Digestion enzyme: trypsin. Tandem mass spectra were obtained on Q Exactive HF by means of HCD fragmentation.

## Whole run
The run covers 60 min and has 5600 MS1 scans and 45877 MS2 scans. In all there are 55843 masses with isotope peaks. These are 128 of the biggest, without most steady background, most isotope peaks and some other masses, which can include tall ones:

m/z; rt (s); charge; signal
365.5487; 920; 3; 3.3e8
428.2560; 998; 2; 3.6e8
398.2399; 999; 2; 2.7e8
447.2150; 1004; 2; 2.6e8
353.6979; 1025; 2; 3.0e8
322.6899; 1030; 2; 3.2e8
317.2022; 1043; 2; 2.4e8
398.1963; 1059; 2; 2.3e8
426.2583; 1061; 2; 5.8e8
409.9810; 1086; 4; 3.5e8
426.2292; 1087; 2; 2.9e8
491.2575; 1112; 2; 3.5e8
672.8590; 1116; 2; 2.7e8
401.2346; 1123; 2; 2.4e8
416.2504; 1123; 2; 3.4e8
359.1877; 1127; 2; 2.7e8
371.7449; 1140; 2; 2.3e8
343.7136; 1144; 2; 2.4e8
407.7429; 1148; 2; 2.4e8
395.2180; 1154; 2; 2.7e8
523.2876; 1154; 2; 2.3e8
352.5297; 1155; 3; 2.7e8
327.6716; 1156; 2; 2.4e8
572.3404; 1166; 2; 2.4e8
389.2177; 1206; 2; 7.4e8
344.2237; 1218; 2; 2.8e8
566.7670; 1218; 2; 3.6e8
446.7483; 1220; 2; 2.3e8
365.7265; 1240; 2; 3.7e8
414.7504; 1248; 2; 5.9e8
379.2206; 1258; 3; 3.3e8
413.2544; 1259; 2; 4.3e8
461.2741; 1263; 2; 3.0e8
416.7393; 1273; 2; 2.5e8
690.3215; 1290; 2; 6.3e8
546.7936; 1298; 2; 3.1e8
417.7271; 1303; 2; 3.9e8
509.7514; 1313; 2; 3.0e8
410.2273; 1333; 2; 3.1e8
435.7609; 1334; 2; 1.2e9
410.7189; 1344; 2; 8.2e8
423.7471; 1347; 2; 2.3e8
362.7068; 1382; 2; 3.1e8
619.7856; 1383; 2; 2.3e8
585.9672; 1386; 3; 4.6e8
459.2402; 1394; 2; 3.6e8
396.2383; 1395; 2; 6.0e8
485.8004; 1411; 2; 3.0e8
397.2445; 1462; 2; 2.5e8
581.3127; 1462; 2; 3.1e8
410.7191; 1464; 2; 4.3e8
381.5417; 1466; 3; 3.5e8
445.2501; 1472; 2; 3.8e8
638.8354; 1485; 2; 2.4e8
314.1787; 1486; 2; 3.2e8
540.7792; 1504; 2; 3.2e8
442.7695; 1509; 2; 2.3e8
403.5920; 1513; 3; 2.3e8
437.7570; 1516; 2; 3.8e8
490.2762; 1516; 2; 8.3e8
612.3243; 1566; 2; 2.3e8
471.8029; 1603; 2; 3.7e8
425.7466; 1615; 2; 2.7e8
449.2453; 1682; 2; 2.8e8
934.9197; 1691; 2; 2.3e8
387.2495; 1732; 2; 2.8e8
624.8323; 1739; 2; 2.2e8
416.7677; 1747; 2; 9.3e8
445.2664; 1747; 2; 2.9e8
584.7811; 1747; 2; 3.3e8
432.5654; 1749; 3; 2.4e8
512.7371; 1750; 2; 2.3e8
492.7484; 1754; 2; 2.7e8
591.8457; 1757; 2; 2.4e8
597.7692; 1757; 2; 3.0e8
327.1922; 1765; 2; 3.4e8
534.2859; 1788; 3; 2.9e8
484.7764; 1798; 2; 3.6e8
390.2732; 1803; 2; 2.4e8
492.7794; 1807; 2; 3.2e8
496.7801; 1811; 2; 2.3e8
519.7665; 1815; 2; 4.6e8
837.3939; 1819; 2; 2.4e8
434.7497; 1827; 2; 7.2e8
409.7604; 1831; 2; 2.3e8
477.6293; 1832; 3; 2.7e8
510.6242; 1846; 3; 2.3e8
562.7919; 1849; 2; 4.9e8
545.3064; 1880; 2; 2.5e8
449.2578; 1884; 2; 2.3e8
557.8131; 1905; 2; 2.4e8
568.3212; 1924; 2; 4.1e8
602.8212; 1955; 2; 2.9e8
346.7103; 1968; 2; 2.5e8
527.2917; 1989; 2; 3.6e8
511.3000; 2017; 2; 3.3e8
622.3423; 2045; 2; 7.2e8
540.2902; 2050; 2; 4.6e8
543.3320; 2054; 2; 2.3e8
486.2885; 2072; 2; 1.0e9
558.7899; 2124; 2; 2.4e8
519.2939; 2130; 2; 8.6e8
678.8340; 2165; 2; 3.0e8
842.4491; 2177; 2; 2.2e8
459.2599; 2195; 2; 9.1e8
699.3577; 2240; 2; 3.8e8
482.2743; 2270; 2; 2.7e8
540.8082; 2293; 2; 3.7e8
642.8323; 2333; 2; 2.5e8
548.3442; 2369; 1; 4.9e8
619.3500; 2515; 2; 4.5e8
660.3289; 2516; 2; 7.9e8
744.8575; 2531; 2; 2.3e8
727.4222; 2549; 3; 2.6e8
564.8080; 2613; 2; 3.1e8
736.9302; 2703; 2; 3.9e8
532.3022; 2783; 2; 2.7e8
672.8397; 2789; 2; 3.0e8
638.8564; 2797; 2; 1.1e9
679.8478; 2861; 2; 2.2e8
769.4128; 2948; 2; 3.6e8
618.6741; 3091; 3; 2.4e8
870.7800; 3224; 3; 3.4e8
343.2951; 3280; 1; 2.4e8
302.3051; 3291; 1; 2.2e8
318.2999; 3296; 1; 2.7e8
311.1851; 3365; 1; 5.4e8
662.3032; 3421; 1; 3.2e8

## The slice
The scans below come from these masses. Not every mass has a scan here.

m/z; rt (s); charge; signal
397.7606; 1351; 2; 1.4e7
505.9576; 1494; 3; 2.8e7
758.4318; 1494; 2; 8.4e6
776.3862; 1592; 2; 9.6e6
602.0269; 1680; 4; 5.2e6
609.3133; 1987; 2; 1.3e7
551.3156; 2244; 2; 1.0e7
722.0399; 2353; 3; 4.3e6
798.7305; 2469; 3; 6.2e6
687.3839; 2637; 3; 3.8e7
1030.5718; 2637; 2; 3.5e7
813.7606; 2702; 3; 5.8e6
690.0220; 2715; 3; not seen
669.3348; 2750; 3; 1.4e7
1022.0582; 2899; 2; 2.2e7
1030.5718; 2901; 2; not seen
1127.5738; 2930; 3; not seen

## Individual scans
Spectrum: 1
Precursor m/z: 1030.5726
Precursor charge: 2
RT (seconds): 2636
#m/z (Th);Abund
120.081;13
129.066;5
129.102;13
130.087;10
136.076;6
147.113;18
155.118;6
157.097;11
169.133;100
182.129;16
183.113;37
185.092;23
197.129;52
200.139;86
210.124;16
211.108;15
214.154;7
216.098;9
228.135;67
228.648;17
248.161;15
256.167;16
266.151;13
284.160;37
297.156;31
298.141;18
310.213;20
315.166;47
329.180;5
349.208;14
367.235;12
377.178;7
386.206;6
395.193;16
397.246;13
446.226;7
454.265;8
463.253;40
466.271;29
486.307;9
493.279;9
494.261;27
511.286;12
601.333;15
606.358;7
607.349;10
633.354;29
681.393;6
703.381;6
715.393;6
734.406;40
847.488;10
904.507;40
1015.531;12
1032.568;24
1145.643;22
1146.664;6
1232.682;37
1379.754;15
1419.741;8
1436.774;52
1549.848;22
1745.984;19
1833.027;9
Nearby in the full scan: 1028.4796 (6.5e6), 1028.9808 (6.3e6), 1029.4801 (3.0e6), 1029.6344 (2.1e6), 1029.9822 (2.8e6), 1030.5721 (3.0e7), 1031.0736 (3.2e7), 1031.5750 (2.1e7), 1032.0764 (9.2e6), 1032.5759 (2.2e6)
Assignment: QVSPVLGFSLQGLTGINTTK
Conf.: 0.99
Fragment annotation: 169.133 [int. PV-CO] | 200.139 [a2] | 228.135 [b2] | 197.129 [int. PV] | 1436.774 [y14] | 315.166 [b3] | 734.406 [y7] | 904.507 [y9] | 463.253 [y4] | 284.160 [int. VSP] | 1232.682 [y12] | 297.156 [b3-H2O] | 633.354 [y6] | 494.261 [b5-NH3] | 1032.568 [y10] | 185.092 [int. SP] | 1145.643 [y11] | 1549.848 [y15] | 310.213 [int. PVL] | 1745.984 [y17] | 298.141 [b3-NH3] | 147.113 [y1] | 210.124 [b2-H2O] | 395.193 [b4-NH3] | 1379.754 [y13] | 601.333 [int. PVLGFS] | 248.161 [y2] | 211.108 [b2-NH3] | 349.208 [y3] | 129.102 [y1-H2O] | 120.081 [imm F] | 397.246 [int. SPVL] | 266.151 [int. VSP-H2O] | 367.235 [int. PVLG] | 511.286 [b5] | 1015.531 [y10-NH3] | 157.097 [int. SP-CO] | 607.349 [b6-NH3] | 130.087 [y1-NH3] | 847.488 [y8] | 493.279 [b5-H2O] | 1833.027 [y18] | 216.098 [int. NT] | 1419.741 [y14-NH3] | 446.226 [y4-NH3] | 606.358 [b6-H2O] | 386.206 [int. SLQG] | 681.393 [b7] | 329.180 [int. SLQ]

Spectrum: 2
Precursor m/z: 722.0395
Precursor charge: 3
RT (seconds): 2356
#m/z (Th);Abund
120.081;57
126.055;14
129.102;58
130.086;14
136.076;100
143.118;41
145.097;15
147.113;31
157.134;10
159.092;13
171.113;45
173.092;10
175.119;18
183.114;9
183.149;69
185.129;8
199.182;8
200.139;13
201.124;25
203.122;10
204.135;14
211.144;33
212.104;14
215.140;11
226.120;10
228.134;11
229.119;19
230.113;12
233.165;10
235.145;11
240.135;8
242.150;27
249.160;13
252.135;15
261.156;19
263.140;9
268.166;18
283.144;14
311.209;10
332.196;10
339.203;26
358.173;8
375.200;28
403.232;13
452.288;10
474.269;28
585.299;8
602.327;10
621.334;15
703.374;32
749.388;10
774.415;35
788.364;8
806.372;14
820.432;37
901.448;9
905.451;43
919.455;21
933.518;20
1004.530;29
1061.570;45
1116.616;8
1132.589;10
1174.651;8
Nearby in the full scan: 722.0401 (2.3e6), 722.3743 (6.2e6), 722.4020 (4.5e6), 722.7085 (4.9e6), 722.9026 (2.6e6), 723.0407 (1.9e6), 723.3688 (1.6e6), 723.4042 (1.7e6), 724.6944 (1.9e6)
Assignment: VASSPNSYLLQVMATQVNNK
Conf.: 0.99
Fragment annotation: 136.076 [imm Y] | 129.102 [y1-H2O] | 171.113 [b2] | 905.451 [y8] | 143.118 [a2] | 774.415 [y7] | 703.374 [y6] | 147.113 [y1] | 1004.530 [y9] | 474.269 [y4] | 375.200 [y3] | 242.150 [int. LQ] | 919.455 [b9] | 261.156 [y2] | 145.097 [int. AT-CO] | 806.372 [b8] | 130.086 [y1-NH3] | 212.104 [int. PN] | 200.139 [int. QV-CO] | 230.113 [int. TQ] | 228.134 [int. QV] | 1132.589 [y10] | 173.092 [int. AT] | 602.327 [y5] | 901.448 [b9-H2O] | 788.364 [b8-H2O] | 240.135 [b3-H2O] | 358.173 [y3-NH3] | 585.299 [y5-NH3]

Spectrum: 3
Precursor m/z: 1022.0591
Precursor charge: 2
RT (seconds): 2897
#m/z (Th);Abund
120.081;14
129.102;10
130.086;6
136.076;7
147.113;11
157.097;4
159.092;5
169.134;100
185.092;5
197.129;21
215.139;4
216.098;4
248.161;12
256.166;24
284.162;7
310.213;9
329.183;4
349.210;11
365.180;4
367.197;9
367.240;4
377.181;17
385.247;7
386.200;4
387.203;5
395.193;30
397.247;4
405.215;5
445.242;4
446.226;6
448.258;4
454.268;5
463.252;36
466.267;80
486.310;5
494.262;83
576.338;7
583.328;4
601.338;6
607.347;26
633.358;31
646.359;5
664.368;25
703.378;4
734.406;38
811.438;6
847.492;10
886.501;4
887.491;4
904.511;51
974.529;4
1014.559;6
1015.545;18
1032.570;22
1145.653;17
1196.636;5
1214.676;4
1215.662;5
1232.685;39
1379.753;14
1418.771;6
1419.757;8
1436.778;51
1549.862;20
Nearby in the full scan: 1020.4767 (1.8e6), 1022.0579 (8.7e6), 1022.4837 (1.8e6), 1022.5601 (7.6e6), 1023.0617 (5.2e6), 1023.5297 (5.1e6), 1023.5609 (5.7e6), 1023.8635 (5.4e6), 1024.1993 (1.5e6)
Against scan 1, this peptide measures about 17.03 Da lighter. Shared peaks include that scan's y8, y9, y10, y11, y12, y13, y14 and y15. Moved by the same mass: that scan's b5 to 494.262, b7 to 664.368.
Assignment: [Gln->pyro-Glu]-QVSPVLGFSLQGLTGINTTK
Conf.: 0.99
Fragment annotation: 169.134 [int. PV-CO] | 494.262 [b5] | 466.267 [a5] | 904.511 [y9] | 1436.778 [y14] | 1232.685 [y12] | 734.406 [y7] | 463.252 [y4] | 633.358 [y6] | 395.193 [b4] | 607.347 [b6] | 664.368 [b7] | 1032.570 [y10] | 197.129 [int. PV] | 1549.862 [y15] | 1015.545 [y10-NH3] | 377.181 [b4-H2O] | 1145.653 [y11] | 120.081 [imm F] | 1379.753 [y13] | 248.161 [y2] | 147.113 [y1] | 349.210 [y3] | 129.102 [y1-H2O] | 847.492 [y8] | 310.213 [int. PVL] | 367.197 [a4] | 1419.757 [y14-NH3] | 576.338 [y5] | 284.162 [int. VSP] | 385.247 [int. LTGI] | 811.438 [b8] | 1014.559 [y10-H2O] | 601.338 [int. PVLGFS] | 130.086 [y1-NH3] | 1418.771 [y14-H2O] | 446.226 [y4-NH3] | 1215.662 [y12-NH3] | 1196.636 [b12] | 185.092 [int. SP] | 405.215 [int. LGFS] | 646.359 [b7-H2O] | 886.501 [y9-H2O] | 887.491 [y9-NH3] | 215.139 [int. LT] | 445.242 [y4-H2O] | 1214.676 [y12-H2O] | 329.183 [int. SLQ] | 157.097 [int. SP-CO] | 397.247 [int. SPVL] | 216.098 [int. NT]

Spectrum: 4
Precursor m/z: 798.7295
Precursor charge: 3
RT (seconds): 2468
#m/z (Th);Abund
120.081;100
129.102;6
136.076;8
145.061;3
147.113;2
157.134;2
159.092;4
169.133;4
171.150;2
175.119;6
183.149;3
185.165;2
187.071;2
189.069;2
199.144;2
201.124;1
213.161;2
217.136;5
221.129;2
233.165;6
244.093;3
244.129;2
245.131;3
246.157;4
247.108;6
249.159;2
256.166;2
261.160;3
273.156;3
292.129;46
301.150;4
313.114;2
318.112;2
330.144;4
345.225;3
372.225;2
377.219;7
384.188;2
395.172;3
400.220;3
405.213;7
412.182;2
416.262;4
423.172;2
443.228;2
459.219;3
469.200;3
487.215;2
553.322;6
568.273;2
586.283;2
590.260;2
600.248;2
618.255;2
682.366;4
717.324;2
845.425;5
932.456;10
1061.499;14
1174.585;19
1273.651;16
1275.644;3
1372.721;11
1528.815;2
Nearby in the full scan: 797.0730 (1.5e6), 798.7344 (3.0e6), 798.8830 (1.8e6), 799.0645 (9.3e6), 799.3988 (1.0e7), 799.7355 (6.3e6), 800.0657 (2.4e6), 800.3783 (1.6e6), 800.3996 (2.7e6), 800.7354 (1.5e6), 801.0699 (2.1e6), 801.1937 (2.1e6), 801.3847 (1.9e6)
Assignment: SGFIMGEGSGVVVLESYEHAVAR
Conf.: 0.99
Fragment annotation: 120.081 [imm F] | 292.129 [b3] | 1174.585 [y10] | 1273.651 [y11] | 1061.499 [y9] | 1372.721 [y12] | 932.456 [y8] | 136.076 [imm Y] | 377.219 [a4] | 405.213 [b4] | 233.165 [int. FI-CO] | 175.119 [y1] | 553.322 [y5] | 217.136 [int. IM-CO] | 845.425 [y7] | 416.262 [y4] | 301.150 [int. GSGV] | 246.157 [y2] | 682.366 [y6] | 145.061 [b2] | 245.131 [int. IM] | 261.160 [int. FI] | 345.225 [y3] | 244.093 [int. GEG] | 187.071 [int. GE] | 244.129 [int. SGV] | 213.161 [int. VL] | 171.150 [int. VV-CO] | 199.144 [int. VV] | 1528.815 [y14] | 256.166 [int. GVV] | 185.165 [int. VL-CO] | 189.069 [int. MG] | 318.112 [int. MGE]

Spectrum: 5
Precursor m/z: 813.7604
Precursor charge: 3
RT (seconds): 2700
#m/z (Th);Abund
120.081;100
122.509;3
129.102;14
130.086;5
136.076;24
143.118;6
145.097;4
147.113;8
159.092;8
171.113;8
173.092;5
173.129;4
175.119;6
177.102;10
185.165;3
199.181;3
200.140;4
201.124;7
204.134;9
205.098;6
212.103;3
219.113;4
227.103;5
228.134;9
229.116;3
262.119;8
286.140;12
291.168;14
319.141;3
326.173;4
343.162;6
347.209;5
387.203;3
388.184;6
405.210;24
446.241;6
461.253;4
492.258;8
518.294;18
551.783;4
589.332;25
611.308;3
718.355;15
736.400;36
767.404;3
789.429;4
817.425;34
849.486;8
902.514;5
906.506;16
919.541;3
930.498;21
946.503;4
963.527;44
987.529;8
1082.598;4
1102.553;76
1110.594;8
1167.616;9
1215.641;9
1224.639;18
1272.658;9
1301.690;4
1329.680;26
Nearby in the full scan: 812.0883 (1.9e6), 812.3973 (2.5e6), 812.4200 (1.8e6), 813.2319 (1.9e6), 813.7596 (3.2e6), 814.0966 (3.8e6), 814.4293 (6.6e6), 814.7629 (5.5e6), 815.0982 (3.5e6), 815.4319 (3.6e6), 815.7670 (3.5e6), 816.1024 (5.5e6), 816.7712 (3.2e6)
Assignment: ATYRPEVLGDLGGFGGLFALNSGK
Conf.: 0.99
Fragment annotation: 120.081 [imm F] | 1102.553 [b10] | 963.527 [y10] | 736.400 [y7] | 817.425 [b7] | 1329.680 [b13] | 589.332 [y6] | 136.076 [imm Y] | 405.210 [y4] | 930.498 [b8] | 518.294 [y5] | 1224.639 [y13] | 906.506 [y9] | 718.355 [b6] | 129.102 [y1-H2O] | 291.168 [y3] | 286.140 [int. LGD] | 177.102 [int. GF-CO] | 1272.658 [b12] | 228.134 [int. LN] | 1215.641 [b11] | 204.134 [y2] | 1167.616 [y12] | 147.113 [y1] | 492.258 [b4] | 849.486 [y8] | 1110.594 [y11] | 987.529 [b9] | 171.113 [int. LG] | 262.119 [int. GGF] | 201.124 [int. EV-CO] | 205.098 [int. GF] | 143.118 [int. LG-CO] | 343.162 [int. GDLG] | 388.184 [y4-NH3] | 446.241 [int. FALN] | 902.514 [a8] | 227.103 [int. PE] | 173.092 [b2] | 130.086 [y1-NH3] | 326.173 [int. PEV] | 145.097 [a2] | 1301.690 [a13] | 946.503 [y10-NH3] | 789.429 [a7] | 551.783 [b10^2+] | 200.140 [int. LN-CO] | 219.113 [int. FA] | 387.203 [y4-H2O] | 319.141 [int. GGFG] | 611.308 [int. PEVLGD] | 229.116 [int. EV]

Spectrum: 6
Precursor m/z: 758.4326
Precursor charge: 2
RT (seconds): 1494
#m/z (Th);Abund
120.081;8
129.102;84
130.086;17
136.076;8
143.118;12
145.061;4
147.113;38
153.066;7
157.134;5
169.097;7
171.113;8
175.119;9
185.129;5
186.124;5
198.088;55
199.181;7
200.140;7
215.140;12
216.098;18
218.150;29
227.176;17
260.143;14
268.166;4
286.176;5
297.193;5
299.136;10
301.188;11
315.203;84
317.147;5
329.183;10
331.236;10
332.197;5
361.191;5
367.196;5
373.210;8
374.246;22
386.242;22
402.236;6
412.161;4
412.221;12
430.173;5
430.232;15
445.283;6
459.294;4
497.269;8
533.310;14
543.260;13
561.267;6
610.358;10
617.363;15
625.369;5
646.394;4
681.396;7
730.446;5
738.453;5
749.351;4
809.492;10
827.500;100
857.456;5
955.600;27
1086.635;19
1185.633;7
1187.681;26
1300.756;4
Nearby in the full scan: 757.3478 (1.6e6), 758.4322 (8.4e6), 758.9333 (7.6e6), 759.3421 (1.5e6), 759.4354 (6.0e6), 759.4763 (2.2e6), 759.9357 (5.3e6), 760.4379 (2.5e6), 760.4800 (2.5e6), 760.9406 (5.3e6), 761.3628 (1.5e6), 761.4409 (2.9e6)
Assignment: GSALTMKPIGTQLAK
Conf.: 0.99
Fragment annotation: 827.500 [y8] | 129.102 [y1-H2O] | 198.088 [b3-H2O] | 147.113 [y1] | 218.150 [y2] | 955.600 [y9] | 1187.681 [y11] | 1086.635 [y10] | 216.098 [b3] | 130.086 [y1-NH3] | 617.363 [y6] | 430.232 [b5] | 260.143 [int. MK] | 543.260 [b6-H2O] | 215.140 [int. LT] | 412.221 [b5-H2O] | 143.118 [int. IG-CO] | 301.188 [a4] | 329.183 [b4] | 331.236 [y3] | 610.358 [int. PIGTQL] | 809.492 [y8-H2O] | 373.210 [int. SALT] | 497.269 [int. PIGTQ] | 171.113 [int. IG] | 1185.633 [b12] | 200.140 [y2-H2O] | 402.236 [a5] | 561.267 [b6] | 185.129 [int. AL] | 157.134 [int. AL-CO] | 286.176 [int. ALT] | 361.191 [int. TMK] | 730.446 [y7] | 268.166 [int. PIG] | 459.294 [y4] | 145.061 [b2] | 1300.756 [y12]

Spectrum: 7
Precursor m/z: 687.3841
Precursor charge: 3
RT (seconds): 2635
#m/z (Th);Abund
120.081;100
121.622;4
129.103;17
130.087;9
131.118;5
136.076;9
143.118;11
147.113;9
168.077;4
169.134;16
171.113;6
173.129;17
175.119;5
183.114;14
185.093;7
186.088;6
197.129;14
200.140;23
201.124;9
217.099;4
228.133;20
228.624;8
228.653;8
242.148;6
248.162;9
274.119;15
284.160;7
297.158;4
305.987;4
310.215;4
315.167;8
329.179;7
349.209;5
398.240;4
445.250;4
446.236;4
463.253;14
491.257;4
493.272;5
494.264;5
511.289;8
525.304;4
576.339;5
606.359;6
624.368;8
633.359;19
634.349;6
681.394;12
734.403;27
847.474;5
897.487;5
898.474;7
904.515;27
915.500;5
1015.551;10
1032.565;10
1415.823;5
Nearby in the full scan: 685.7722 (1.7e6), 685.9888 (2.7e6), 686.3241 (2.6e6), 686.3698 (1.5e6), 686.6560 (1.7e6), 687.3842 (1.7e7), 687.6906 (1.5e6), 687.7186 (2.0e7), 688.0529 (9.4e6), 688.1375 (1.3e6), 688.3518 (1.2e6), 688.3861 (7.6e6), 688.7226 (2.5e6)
Same neutral mass as scan 1, at another charge and at about the same time. The peaks in common include that scan's y2, y3, y4, y6, y7, y8, y9 and y10.
Assignment: QVSPVLGFSLQGLTGINTTK
Conf.: 0.99
Fragment annotation: 120.081 [imm F] | 734.403 [y7] | 904.515 [y9] | 200.140 [a2] | 228.133 [b2] | 633.359 [y6] | 173.129 [int. SL-CO] | 129.103 [y1-H2O] | 169.134 [int. PV-CO] | 463.253 [y4] | 183.114 [int. SL-H2O] | 197.129 [int. PV] | 681.394 [b7] | 143.118 [int. LG-CO] | 1015.551 [y10-NH3] | 1032.565 [y10] | 201.124 [int. SL] | 130.087 [y1-NH3] | 147.113 [y1] | 248.162 [y2] | 624.368 [b6] | 511.289 [b5] | 315.167 [b3] | 284.160 [int. VSP] | 185.093 [int. SP] | 898.474 [b9-NH3] | 242.148 [int. LQ] | 186.088 [int. QG] | 171.113 [int. LG] | 606.359 [b6-H2O] | 494.264 [b5-NH3] | 847.474 [y8] | 349.209 [y3] | 493.272 [b5-H2O] | 897.487 [b9-H2O] | 576.339 [y5] | 915.500 [b9] | 310.215 [int. PVL] | 297.158 [b3-H2O]

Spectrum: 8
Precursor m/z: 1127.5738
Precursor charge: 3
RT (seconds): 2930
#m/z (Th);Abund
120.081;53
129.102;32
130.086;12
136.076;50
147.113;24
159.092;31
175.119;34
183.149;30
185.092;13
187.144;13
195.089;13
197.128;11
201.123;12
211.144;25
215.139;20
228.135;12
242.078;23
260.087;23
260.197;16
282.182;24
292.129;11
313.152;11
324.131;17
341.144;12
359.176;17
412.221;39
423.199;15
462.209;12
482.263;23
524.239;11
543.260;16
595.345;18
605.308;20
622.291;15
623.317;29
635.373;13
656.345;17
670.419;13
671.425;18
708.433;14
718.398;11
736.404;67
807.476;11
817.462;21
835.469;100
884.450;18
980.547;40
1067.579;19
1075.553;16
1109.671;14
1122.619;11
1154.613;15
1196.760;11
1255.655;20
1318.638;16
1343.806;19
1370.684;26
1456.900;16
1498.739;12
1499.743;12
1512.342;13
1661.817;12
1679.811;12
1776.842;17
Assignment: GHEVTVLVPSINMLIDYQDTSSPFTFEVLK as its M+1 isotope
Conf.: 0.75
Alternatives: GHEVTVLVPSIN[Deamidated]MLIDYQDTSSPFTFEVLK 0.25
Fragment annotation for the leading candidate: 835.469 [b8] | 736.404 [b7] | 120.081 [imm F] | 136.076 [imm Y] | 980.547 [y8] | 412.221 [int. PSIN] | 129.102 [y1-H2O] | 623.317 [b6] | 1370.684 [y12] | 147.113 [y1] | 482.263 [y8-NH3^2+] | 817.462 [b8-H2O] | 1255.655 [y11] | 605.308 [b6-H2O] | 1067.579 [y9] | 1776.842 [y15] | 324.131 [b3] | 656.345 [int. PSINML] | 359.176 [int. INM] | 543.260 [int. PSINM] | 260.197 [y2] | 1154.613 [y10] | 423.199 [b4] | 622.291 [int. PFTFE] | 635.373 [y5] | 195.089 [b2] | 185.092 [int. PS] | 201.123 [int. VT] | 1499.743 [y13 13C] | 130.086 [y1-NH3] | 1498.739 [y13] | 228.135 [int. IN] | 1661.817 [y14] | 807.476 [a8] | 197.128 [int. VP] | 292.129 [int. YQ] | 718.398 [b7-H2O]

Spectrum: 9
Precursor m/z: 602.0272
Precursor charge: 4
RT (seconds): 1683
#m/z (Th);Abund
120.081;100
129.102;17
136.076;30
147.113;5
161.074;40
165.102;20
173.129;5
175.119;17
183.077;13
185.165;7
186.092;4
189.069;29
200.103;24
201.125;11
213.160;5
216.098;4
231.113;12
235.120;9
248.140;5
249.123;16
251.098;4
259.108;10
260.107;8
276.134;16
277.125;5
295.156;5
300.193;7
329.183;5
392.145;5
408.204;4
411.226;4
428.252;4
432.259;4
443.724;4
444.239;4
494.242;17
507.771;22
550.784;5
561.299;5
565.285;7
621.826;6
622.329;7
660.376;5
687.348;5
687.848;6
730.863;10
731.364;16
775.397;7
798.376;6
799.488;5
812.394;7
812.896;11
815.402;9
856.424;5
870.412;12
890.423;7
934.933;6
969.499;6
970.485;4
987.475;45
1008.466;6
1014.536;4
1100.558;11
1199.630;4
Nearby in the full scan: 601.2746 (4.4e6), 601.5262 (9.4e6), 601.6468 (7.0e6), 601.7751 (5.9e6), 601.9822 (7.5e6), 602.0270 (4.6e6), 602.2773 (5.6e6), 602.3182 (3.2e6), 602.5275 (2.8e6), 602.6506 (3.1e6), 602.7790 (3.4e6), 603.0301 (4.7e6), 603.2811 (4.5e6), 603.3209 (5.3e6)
Assignment: no reliable match

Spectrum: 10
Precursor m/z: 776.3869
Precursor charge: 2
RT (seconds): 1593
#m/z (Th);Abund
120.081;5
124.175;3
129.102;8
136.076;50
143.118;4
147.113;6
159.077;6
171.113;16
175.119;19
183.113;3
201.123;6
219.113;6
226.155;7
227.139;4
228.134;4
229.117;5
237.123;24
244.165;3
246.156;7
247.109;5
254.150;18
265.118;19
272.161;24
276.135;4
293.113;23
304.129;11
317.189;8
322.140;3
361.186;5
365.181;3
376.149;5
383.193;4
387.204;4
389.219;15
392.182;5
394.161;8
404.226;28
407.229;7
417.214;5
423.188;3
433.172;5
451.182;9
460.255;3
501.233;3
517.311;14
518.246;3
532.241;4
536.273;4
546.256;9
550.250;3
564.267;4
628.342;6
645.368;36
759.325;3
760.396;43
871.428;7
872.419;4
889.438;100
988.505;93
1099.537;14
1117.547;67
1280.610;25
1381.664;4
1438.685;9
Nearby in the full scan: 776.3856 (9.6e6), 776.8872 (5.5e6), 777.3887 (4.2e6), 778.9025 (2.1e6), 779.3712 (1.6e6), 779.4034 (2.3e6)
Assignment: LGTYEVEDQISAAR
Conf.: 0.99
Fragment annotation: 889.438 [y8] | 988.505 [y9] | 1117.547 [y10] | 136.076 [imm Y] | 760.396 [y7] | 645.368 [y6] | 404.226 [y4] | 1280.610 [y11] | 272.161 [b3] | 237.123 [int. TY-CO] | 293.113 [int. YE] | 175.119 [y1] | 265.118 [int. TY] | 254.150 [b3-H2O] | 171.113 [b2] | 1099.537 [y10-H2O] | 517.311 [y5] | 304.129 [int. GTY-H2O] | 546.256 [b5-H2O] | 1438.685 [y13] | 451.182 [int. GTYE] | 394.161 [int. TYE] | 317.189 [y3] | 871.428 [y8-H2O] | 246.156 [y2] | 201.123 [int. IS] | 159.077 [int. GT] | 628.342 [y6-NH3] | 229.117 [int. EV] | 247.109 [int. TY-H2O] | 392.182 [int. YEV] | 376.149 [int. TYE-H2O] | 417.214 [b4-H2O] | 564.267 [b5] | 872.419 [y8-NH3] | 1381.664 [y12] | 536.273 [a5] | 143.118 [a2] | 183.113 [int. IS-H2O] | 322.140 [int. GTY] | 244.165 [a3]

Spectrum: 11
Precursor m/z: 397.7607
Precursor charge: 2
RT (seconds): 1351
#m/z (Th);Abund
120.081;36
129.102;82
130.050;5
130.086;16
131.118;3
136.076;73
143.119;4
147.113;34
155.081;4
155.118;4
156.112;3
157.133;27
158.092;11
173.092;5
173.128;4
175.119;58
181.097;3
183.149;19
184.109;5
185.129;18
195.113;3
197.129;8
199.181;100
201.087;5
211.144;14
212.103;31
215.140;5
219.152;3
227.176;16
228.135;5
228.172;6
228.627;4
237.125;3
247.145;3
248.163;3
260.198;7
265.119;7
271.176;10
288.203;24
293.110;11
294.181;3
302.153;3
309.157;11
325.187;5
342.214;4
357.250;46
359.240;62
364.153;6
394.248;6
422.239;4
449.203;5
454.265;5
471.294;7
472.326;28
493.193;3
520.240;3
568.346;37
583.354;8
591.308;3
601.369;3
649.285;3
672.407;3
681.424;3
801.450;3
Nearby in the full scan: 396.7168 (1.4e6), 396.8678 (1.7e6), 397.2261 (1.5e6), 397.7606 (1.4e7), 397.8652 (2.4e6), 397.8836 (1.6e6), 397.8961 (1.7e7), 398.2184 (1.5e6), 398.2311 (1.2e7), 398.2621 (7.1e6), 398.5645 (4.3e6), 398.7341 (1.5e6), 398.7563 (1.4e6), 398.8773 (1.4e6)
Assignment: ILPNPIK
Conf.: 0.95
Fragment annotation: 199.181 [a2] | 129.102 [y1-H2O] | 357.250 [y3] | 568.346 [y5] | 147.113 [y1] | 227.176 [b2] | 130.086 [y1-NH3] | 309.157 [int. PNP] | 471.294 [y4] | 260.198 [y2] | 454.265 [y4-NH3] | 325.187 [int. LPN] | 422.239 [int. LPNP] | 681.424 [y6]

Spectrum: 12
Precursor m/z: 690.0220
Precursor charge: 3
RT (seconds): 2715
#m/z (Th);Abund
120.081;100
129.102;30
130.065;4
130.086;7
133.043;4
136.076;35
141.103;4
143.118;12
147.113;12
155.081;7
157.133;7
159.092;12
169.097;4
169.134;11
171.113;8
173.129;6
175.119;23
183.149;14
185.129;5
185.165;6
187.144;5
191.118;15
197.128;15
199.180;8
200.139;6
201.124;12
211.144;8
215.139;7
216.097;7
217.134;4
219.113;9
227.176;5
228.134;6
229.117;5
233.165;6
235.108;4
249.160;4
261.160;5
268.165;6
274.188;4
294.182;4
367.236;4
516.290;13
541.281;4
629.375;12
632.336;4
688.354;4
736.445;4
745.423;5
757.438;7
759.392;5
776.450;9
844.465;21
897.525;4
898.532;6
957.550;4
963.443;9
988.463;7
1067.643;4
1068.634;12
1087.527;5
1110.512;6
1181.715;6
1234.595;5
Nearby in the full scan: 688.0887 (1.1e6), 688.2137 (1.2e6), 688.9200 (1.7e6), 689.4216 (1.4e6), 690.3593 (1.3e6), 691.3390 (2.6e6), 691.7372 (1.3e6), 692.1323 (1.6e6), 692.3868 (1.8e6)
Assignment: KNEFTLDDFLSQLNQVR as its M+1 isotope
Conf.: 0.99
Fragment annotation: 120.081 [imm F] | 175.119 [y1] | 844.465 [y7] | 516.290 [y4] | 629.375 [y5] | 963.443 [b8] | 757.438 [y6] | 1110.512 [b9] | 957.550 [y8] | 274.188 [y2]

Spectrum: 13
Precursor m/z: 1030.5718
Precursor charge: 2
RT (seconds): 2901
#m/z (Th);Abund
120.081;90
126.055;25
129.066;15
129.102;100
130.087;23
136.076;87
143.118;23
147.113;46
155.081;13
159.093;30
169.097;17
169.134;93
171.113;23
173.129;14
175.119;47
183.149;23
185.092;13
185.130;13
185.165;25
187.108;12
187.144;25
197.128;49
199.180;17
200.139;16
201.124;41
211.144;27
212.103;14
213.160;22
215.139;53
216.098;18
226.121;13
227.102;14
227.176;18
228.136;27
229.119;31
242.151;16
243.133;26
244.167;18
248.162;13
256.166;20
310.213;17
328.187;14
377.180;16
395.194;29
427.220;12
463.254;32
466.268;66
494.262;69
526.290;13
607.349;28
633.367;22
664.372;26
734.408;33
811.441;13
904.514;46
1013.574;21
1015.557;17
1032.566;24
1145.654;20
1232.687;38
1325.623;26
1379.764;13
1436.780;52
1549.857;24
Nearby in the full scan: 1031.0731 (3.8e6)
The same neutral mass as scan 7, at another charge, but 4 min later. Shared peaks include scan 7's b2, y1, y2, y4, y6, y7, y9 and y10.
Assignment: QVSPVLGFSLQGLTGINTTK
Conf.: 0.99
Fragment annotation: 129.102 [y1-H2O] | 120.081 [imm F] | 494.262 [b5-NH3] | 1436.780 [y14] | 147.113 [y1] | 904.514 [y9] | 1232.687 [y12] | 734.408 [y7] | 463.254 [y4] | 395.194 [b4-NH3] | 607.349 [b6-NH3] | 228.136 [b2] | 664.372 [b7-NH3] | 1032.566 [y10] | 1549.857 [y15] | 130.087 [y1-NH3] | 633.367 [y6] | 1145.654 [y11] | 310.213 [int. PVL] | 1015.557 [y10-NH3] | 200.139 [a2] | 248.162 [y2] | 811.441 [b8-NH3] | 1379.764 [y13]

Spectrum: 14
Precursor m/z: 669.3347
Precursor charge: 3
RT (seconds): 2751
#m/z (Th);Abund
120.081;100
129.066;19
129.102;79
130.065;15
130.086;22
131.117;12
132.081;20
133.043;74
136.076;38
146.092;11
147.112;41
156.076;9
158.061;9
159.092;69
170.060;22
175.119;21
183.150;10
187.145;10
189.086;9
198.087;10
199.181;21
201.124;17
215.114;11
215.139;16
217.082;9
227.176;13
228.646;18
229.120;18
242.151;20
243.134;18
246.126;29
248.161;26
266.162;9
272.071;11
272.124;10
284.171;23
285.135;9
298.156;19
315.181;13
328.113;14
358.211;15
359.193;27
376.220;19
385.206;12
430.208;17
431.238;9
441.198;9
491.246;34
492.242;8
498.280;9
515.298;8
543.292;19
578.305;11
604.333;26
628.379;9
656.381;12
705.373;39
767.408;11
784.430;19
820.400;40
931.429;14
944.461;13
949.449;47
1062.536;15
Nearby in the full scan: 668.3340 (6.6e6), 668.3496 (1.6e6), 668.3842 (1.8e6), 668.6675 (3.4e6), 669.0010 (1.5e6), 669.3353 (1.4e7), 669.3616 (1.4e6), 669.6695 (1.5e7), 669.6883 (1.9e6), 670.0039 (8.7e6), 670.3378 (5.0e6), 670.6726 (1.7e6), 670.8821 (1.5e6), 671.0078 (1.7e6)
Assignment: WKDILQC[Carbamidomethyl]LEDTLDQTK
Conf.: 0.99
Fragment annotation: 129.102 [y1-H2O] | 133.043 [imm C(cam)] | 159.092 [imm W] | 949.449 [y8] | 147.112 [y1] | 820.400 [y7] | 705.373 [y6] | 491.246 [y4] | 246.126 [y4^2+] | 359.193 [y3-NH3] | 248.161 [y2] | 604.333 [y5] | 130.086 [y1-NH3] | 199.181 [int. IL-CO] | 242.151 [int. LQ] | 784.430 [b6] | 298.156 [b2-NH3] | 543.292 [b4] | 376.220 [y3] | 243.134 [int. LE] | 229.120 [int. DI] | 201.124 [int. DI-CO] | 430.208 [b3] | 215.139 [int. TL] | 1062.536 [y9] | 358.211 [y3-H2O] | 931.429 [y8-H2O] | 315.181 [b2] | 227.176 [int. IL] | 944.461 [b7] | 656.381 [b5] | 767.408 [b6-NH3] | 187.145 [int. TL-CO] | 217.082 [int. DT] | 628.379 [a5] | 189.086 [int. DT-CO] | 515.298 [a4]

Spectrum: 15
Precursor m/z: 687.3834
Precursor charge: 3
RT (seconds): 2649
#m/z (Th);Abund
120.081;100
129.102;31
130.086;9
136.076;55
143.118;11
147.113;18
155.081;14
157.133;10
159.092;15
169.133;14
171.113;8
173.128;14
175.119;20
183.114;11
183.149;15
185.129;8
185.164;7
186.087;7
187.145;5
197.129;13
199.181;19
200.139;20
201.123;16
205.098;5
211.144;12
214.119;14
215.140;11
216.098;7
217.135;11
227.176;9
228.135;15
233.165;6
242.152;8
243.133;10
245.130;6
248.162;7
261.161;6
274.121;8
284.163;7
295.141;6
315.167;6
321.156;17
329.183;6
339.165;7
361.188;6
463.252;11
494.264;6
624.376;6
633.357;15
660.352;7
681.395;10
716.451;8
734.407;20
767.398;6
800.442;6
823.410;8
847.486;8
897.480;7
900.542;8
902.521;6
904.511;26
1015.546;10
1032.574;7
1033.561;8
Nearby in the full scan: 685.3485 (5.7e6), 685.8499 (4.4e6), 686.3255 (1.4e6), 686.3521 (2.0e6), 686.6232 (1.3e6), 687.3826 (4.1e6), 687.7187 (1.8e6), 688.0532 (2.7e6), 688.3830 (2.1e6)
The same neutral mass as scan 13, at another charge, but 4 min earlier. Recurring here: scan 13's b2, y1, y2, y4, y6, y7, y9 and y10.
Assignment: QVSPVLGFSLQGLTGINTTK
Conf.: 0.99
Fragment annotation: 120.081 [imm F] | 129.102 [y1-H2O] | 904.511 [y9] | 734.407 [y7] | 200.139 [a2] | 147.113 [y1] | 228.135 [b2] | 633.357 [y6] | 463.252 [y4] | 1015.546 [y10-NH3] | 681.395 [b7] | 130.086 [y1-NH3] | 847.486 [y8] | 1032.574 [y10] | 248.162 [y2] | 897.480 [b9-H2O] | 284.163 [int. VSP] | 315.167 [b3] | 624.376 [b6] | 494.264 [b5-NH3] | 329.183 [int. SLQ]

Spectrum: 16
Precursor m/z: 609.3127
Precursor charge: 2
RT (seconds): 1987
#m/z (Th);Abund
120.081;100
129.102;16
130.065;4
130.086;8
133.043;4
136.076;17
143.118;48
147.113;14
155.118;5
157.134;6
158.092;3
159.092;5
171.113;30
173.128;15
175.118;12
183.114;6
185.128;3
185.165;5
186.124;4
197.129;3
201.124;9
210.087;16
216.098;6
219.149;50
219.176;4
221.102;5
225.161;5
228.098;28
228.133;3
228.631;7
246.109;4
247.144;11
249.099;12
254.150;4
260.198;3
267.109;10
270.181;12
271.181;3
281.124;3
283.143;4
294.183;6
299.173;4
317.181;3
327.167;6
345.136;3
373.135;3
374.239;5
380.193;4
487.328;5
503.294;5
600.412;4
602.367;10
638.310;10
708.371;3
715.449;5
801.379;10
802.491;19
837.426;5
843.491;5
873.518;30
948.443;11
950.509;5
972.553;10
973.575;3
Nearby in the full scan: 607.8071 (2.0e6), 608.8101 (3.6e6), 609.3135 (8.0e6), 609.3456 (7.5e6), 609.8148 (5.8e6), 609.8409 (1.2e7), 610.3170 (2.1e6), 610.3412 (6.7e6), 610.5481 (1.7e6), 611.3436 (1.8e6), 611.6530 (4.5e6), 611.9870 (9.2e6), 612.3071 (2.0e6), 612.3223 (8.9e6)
Assignment: GLVFYSQEFK
Conf.: 0.99
Fragment annotation: 120.081 [imm F] | 143.118 [a2] | 171.113 [b2] | 136.076 [imm Y] | 129.102 [y1-H2O] | 147.113 [y1] | 270.181 [b3] | 948.443 [y7] | 801.379 [y6] | 638.310 [y5] | 130.086 [y1-NH3] | 294.183 [y2]

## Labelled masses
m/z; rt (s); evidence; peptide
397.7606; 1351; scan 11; ILPNPIK
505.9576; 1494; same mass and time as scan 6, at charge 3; GSALTMKPIGTQLAK
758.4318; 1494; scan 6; GSALTMKPIGTQLAK
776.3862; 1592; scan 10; LGTYEVEDQISAAR
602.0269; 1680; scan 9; unlabelled
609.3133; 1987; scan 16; GLVFYSQEFK
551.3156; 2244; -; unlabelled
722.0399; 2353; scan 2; VASSPNSYLLQVMATQVNNK
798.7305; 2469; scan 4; SGFIMGEGSGVVVLESYEHAVAR
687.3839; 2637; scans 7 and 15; QVSPVLGFSLQGLTGINTTK
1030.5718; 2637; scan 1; QVSPVLGFSLQGLTGINTTK
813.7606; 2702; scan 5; ATYRPEVLGDLGGFGGLFALNSGK
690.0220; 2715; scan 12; KNEFTLDDFLSQLNQVR as its M+1 isotope
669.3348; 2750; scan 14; WKDILQC[Carbamidomethyl]LEDTLDQTK
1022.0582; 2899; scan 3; [Gln->pyro-Glu]-QVSPVLGFSLQGLTGINTTK
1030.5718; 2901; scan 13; QVSPVLGFSLQGLTGINTTK
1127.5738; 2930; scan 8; GHEVTVLVPSINMLIDYQDTSSPFTFEVLK as its M+1 isotope (uncertain)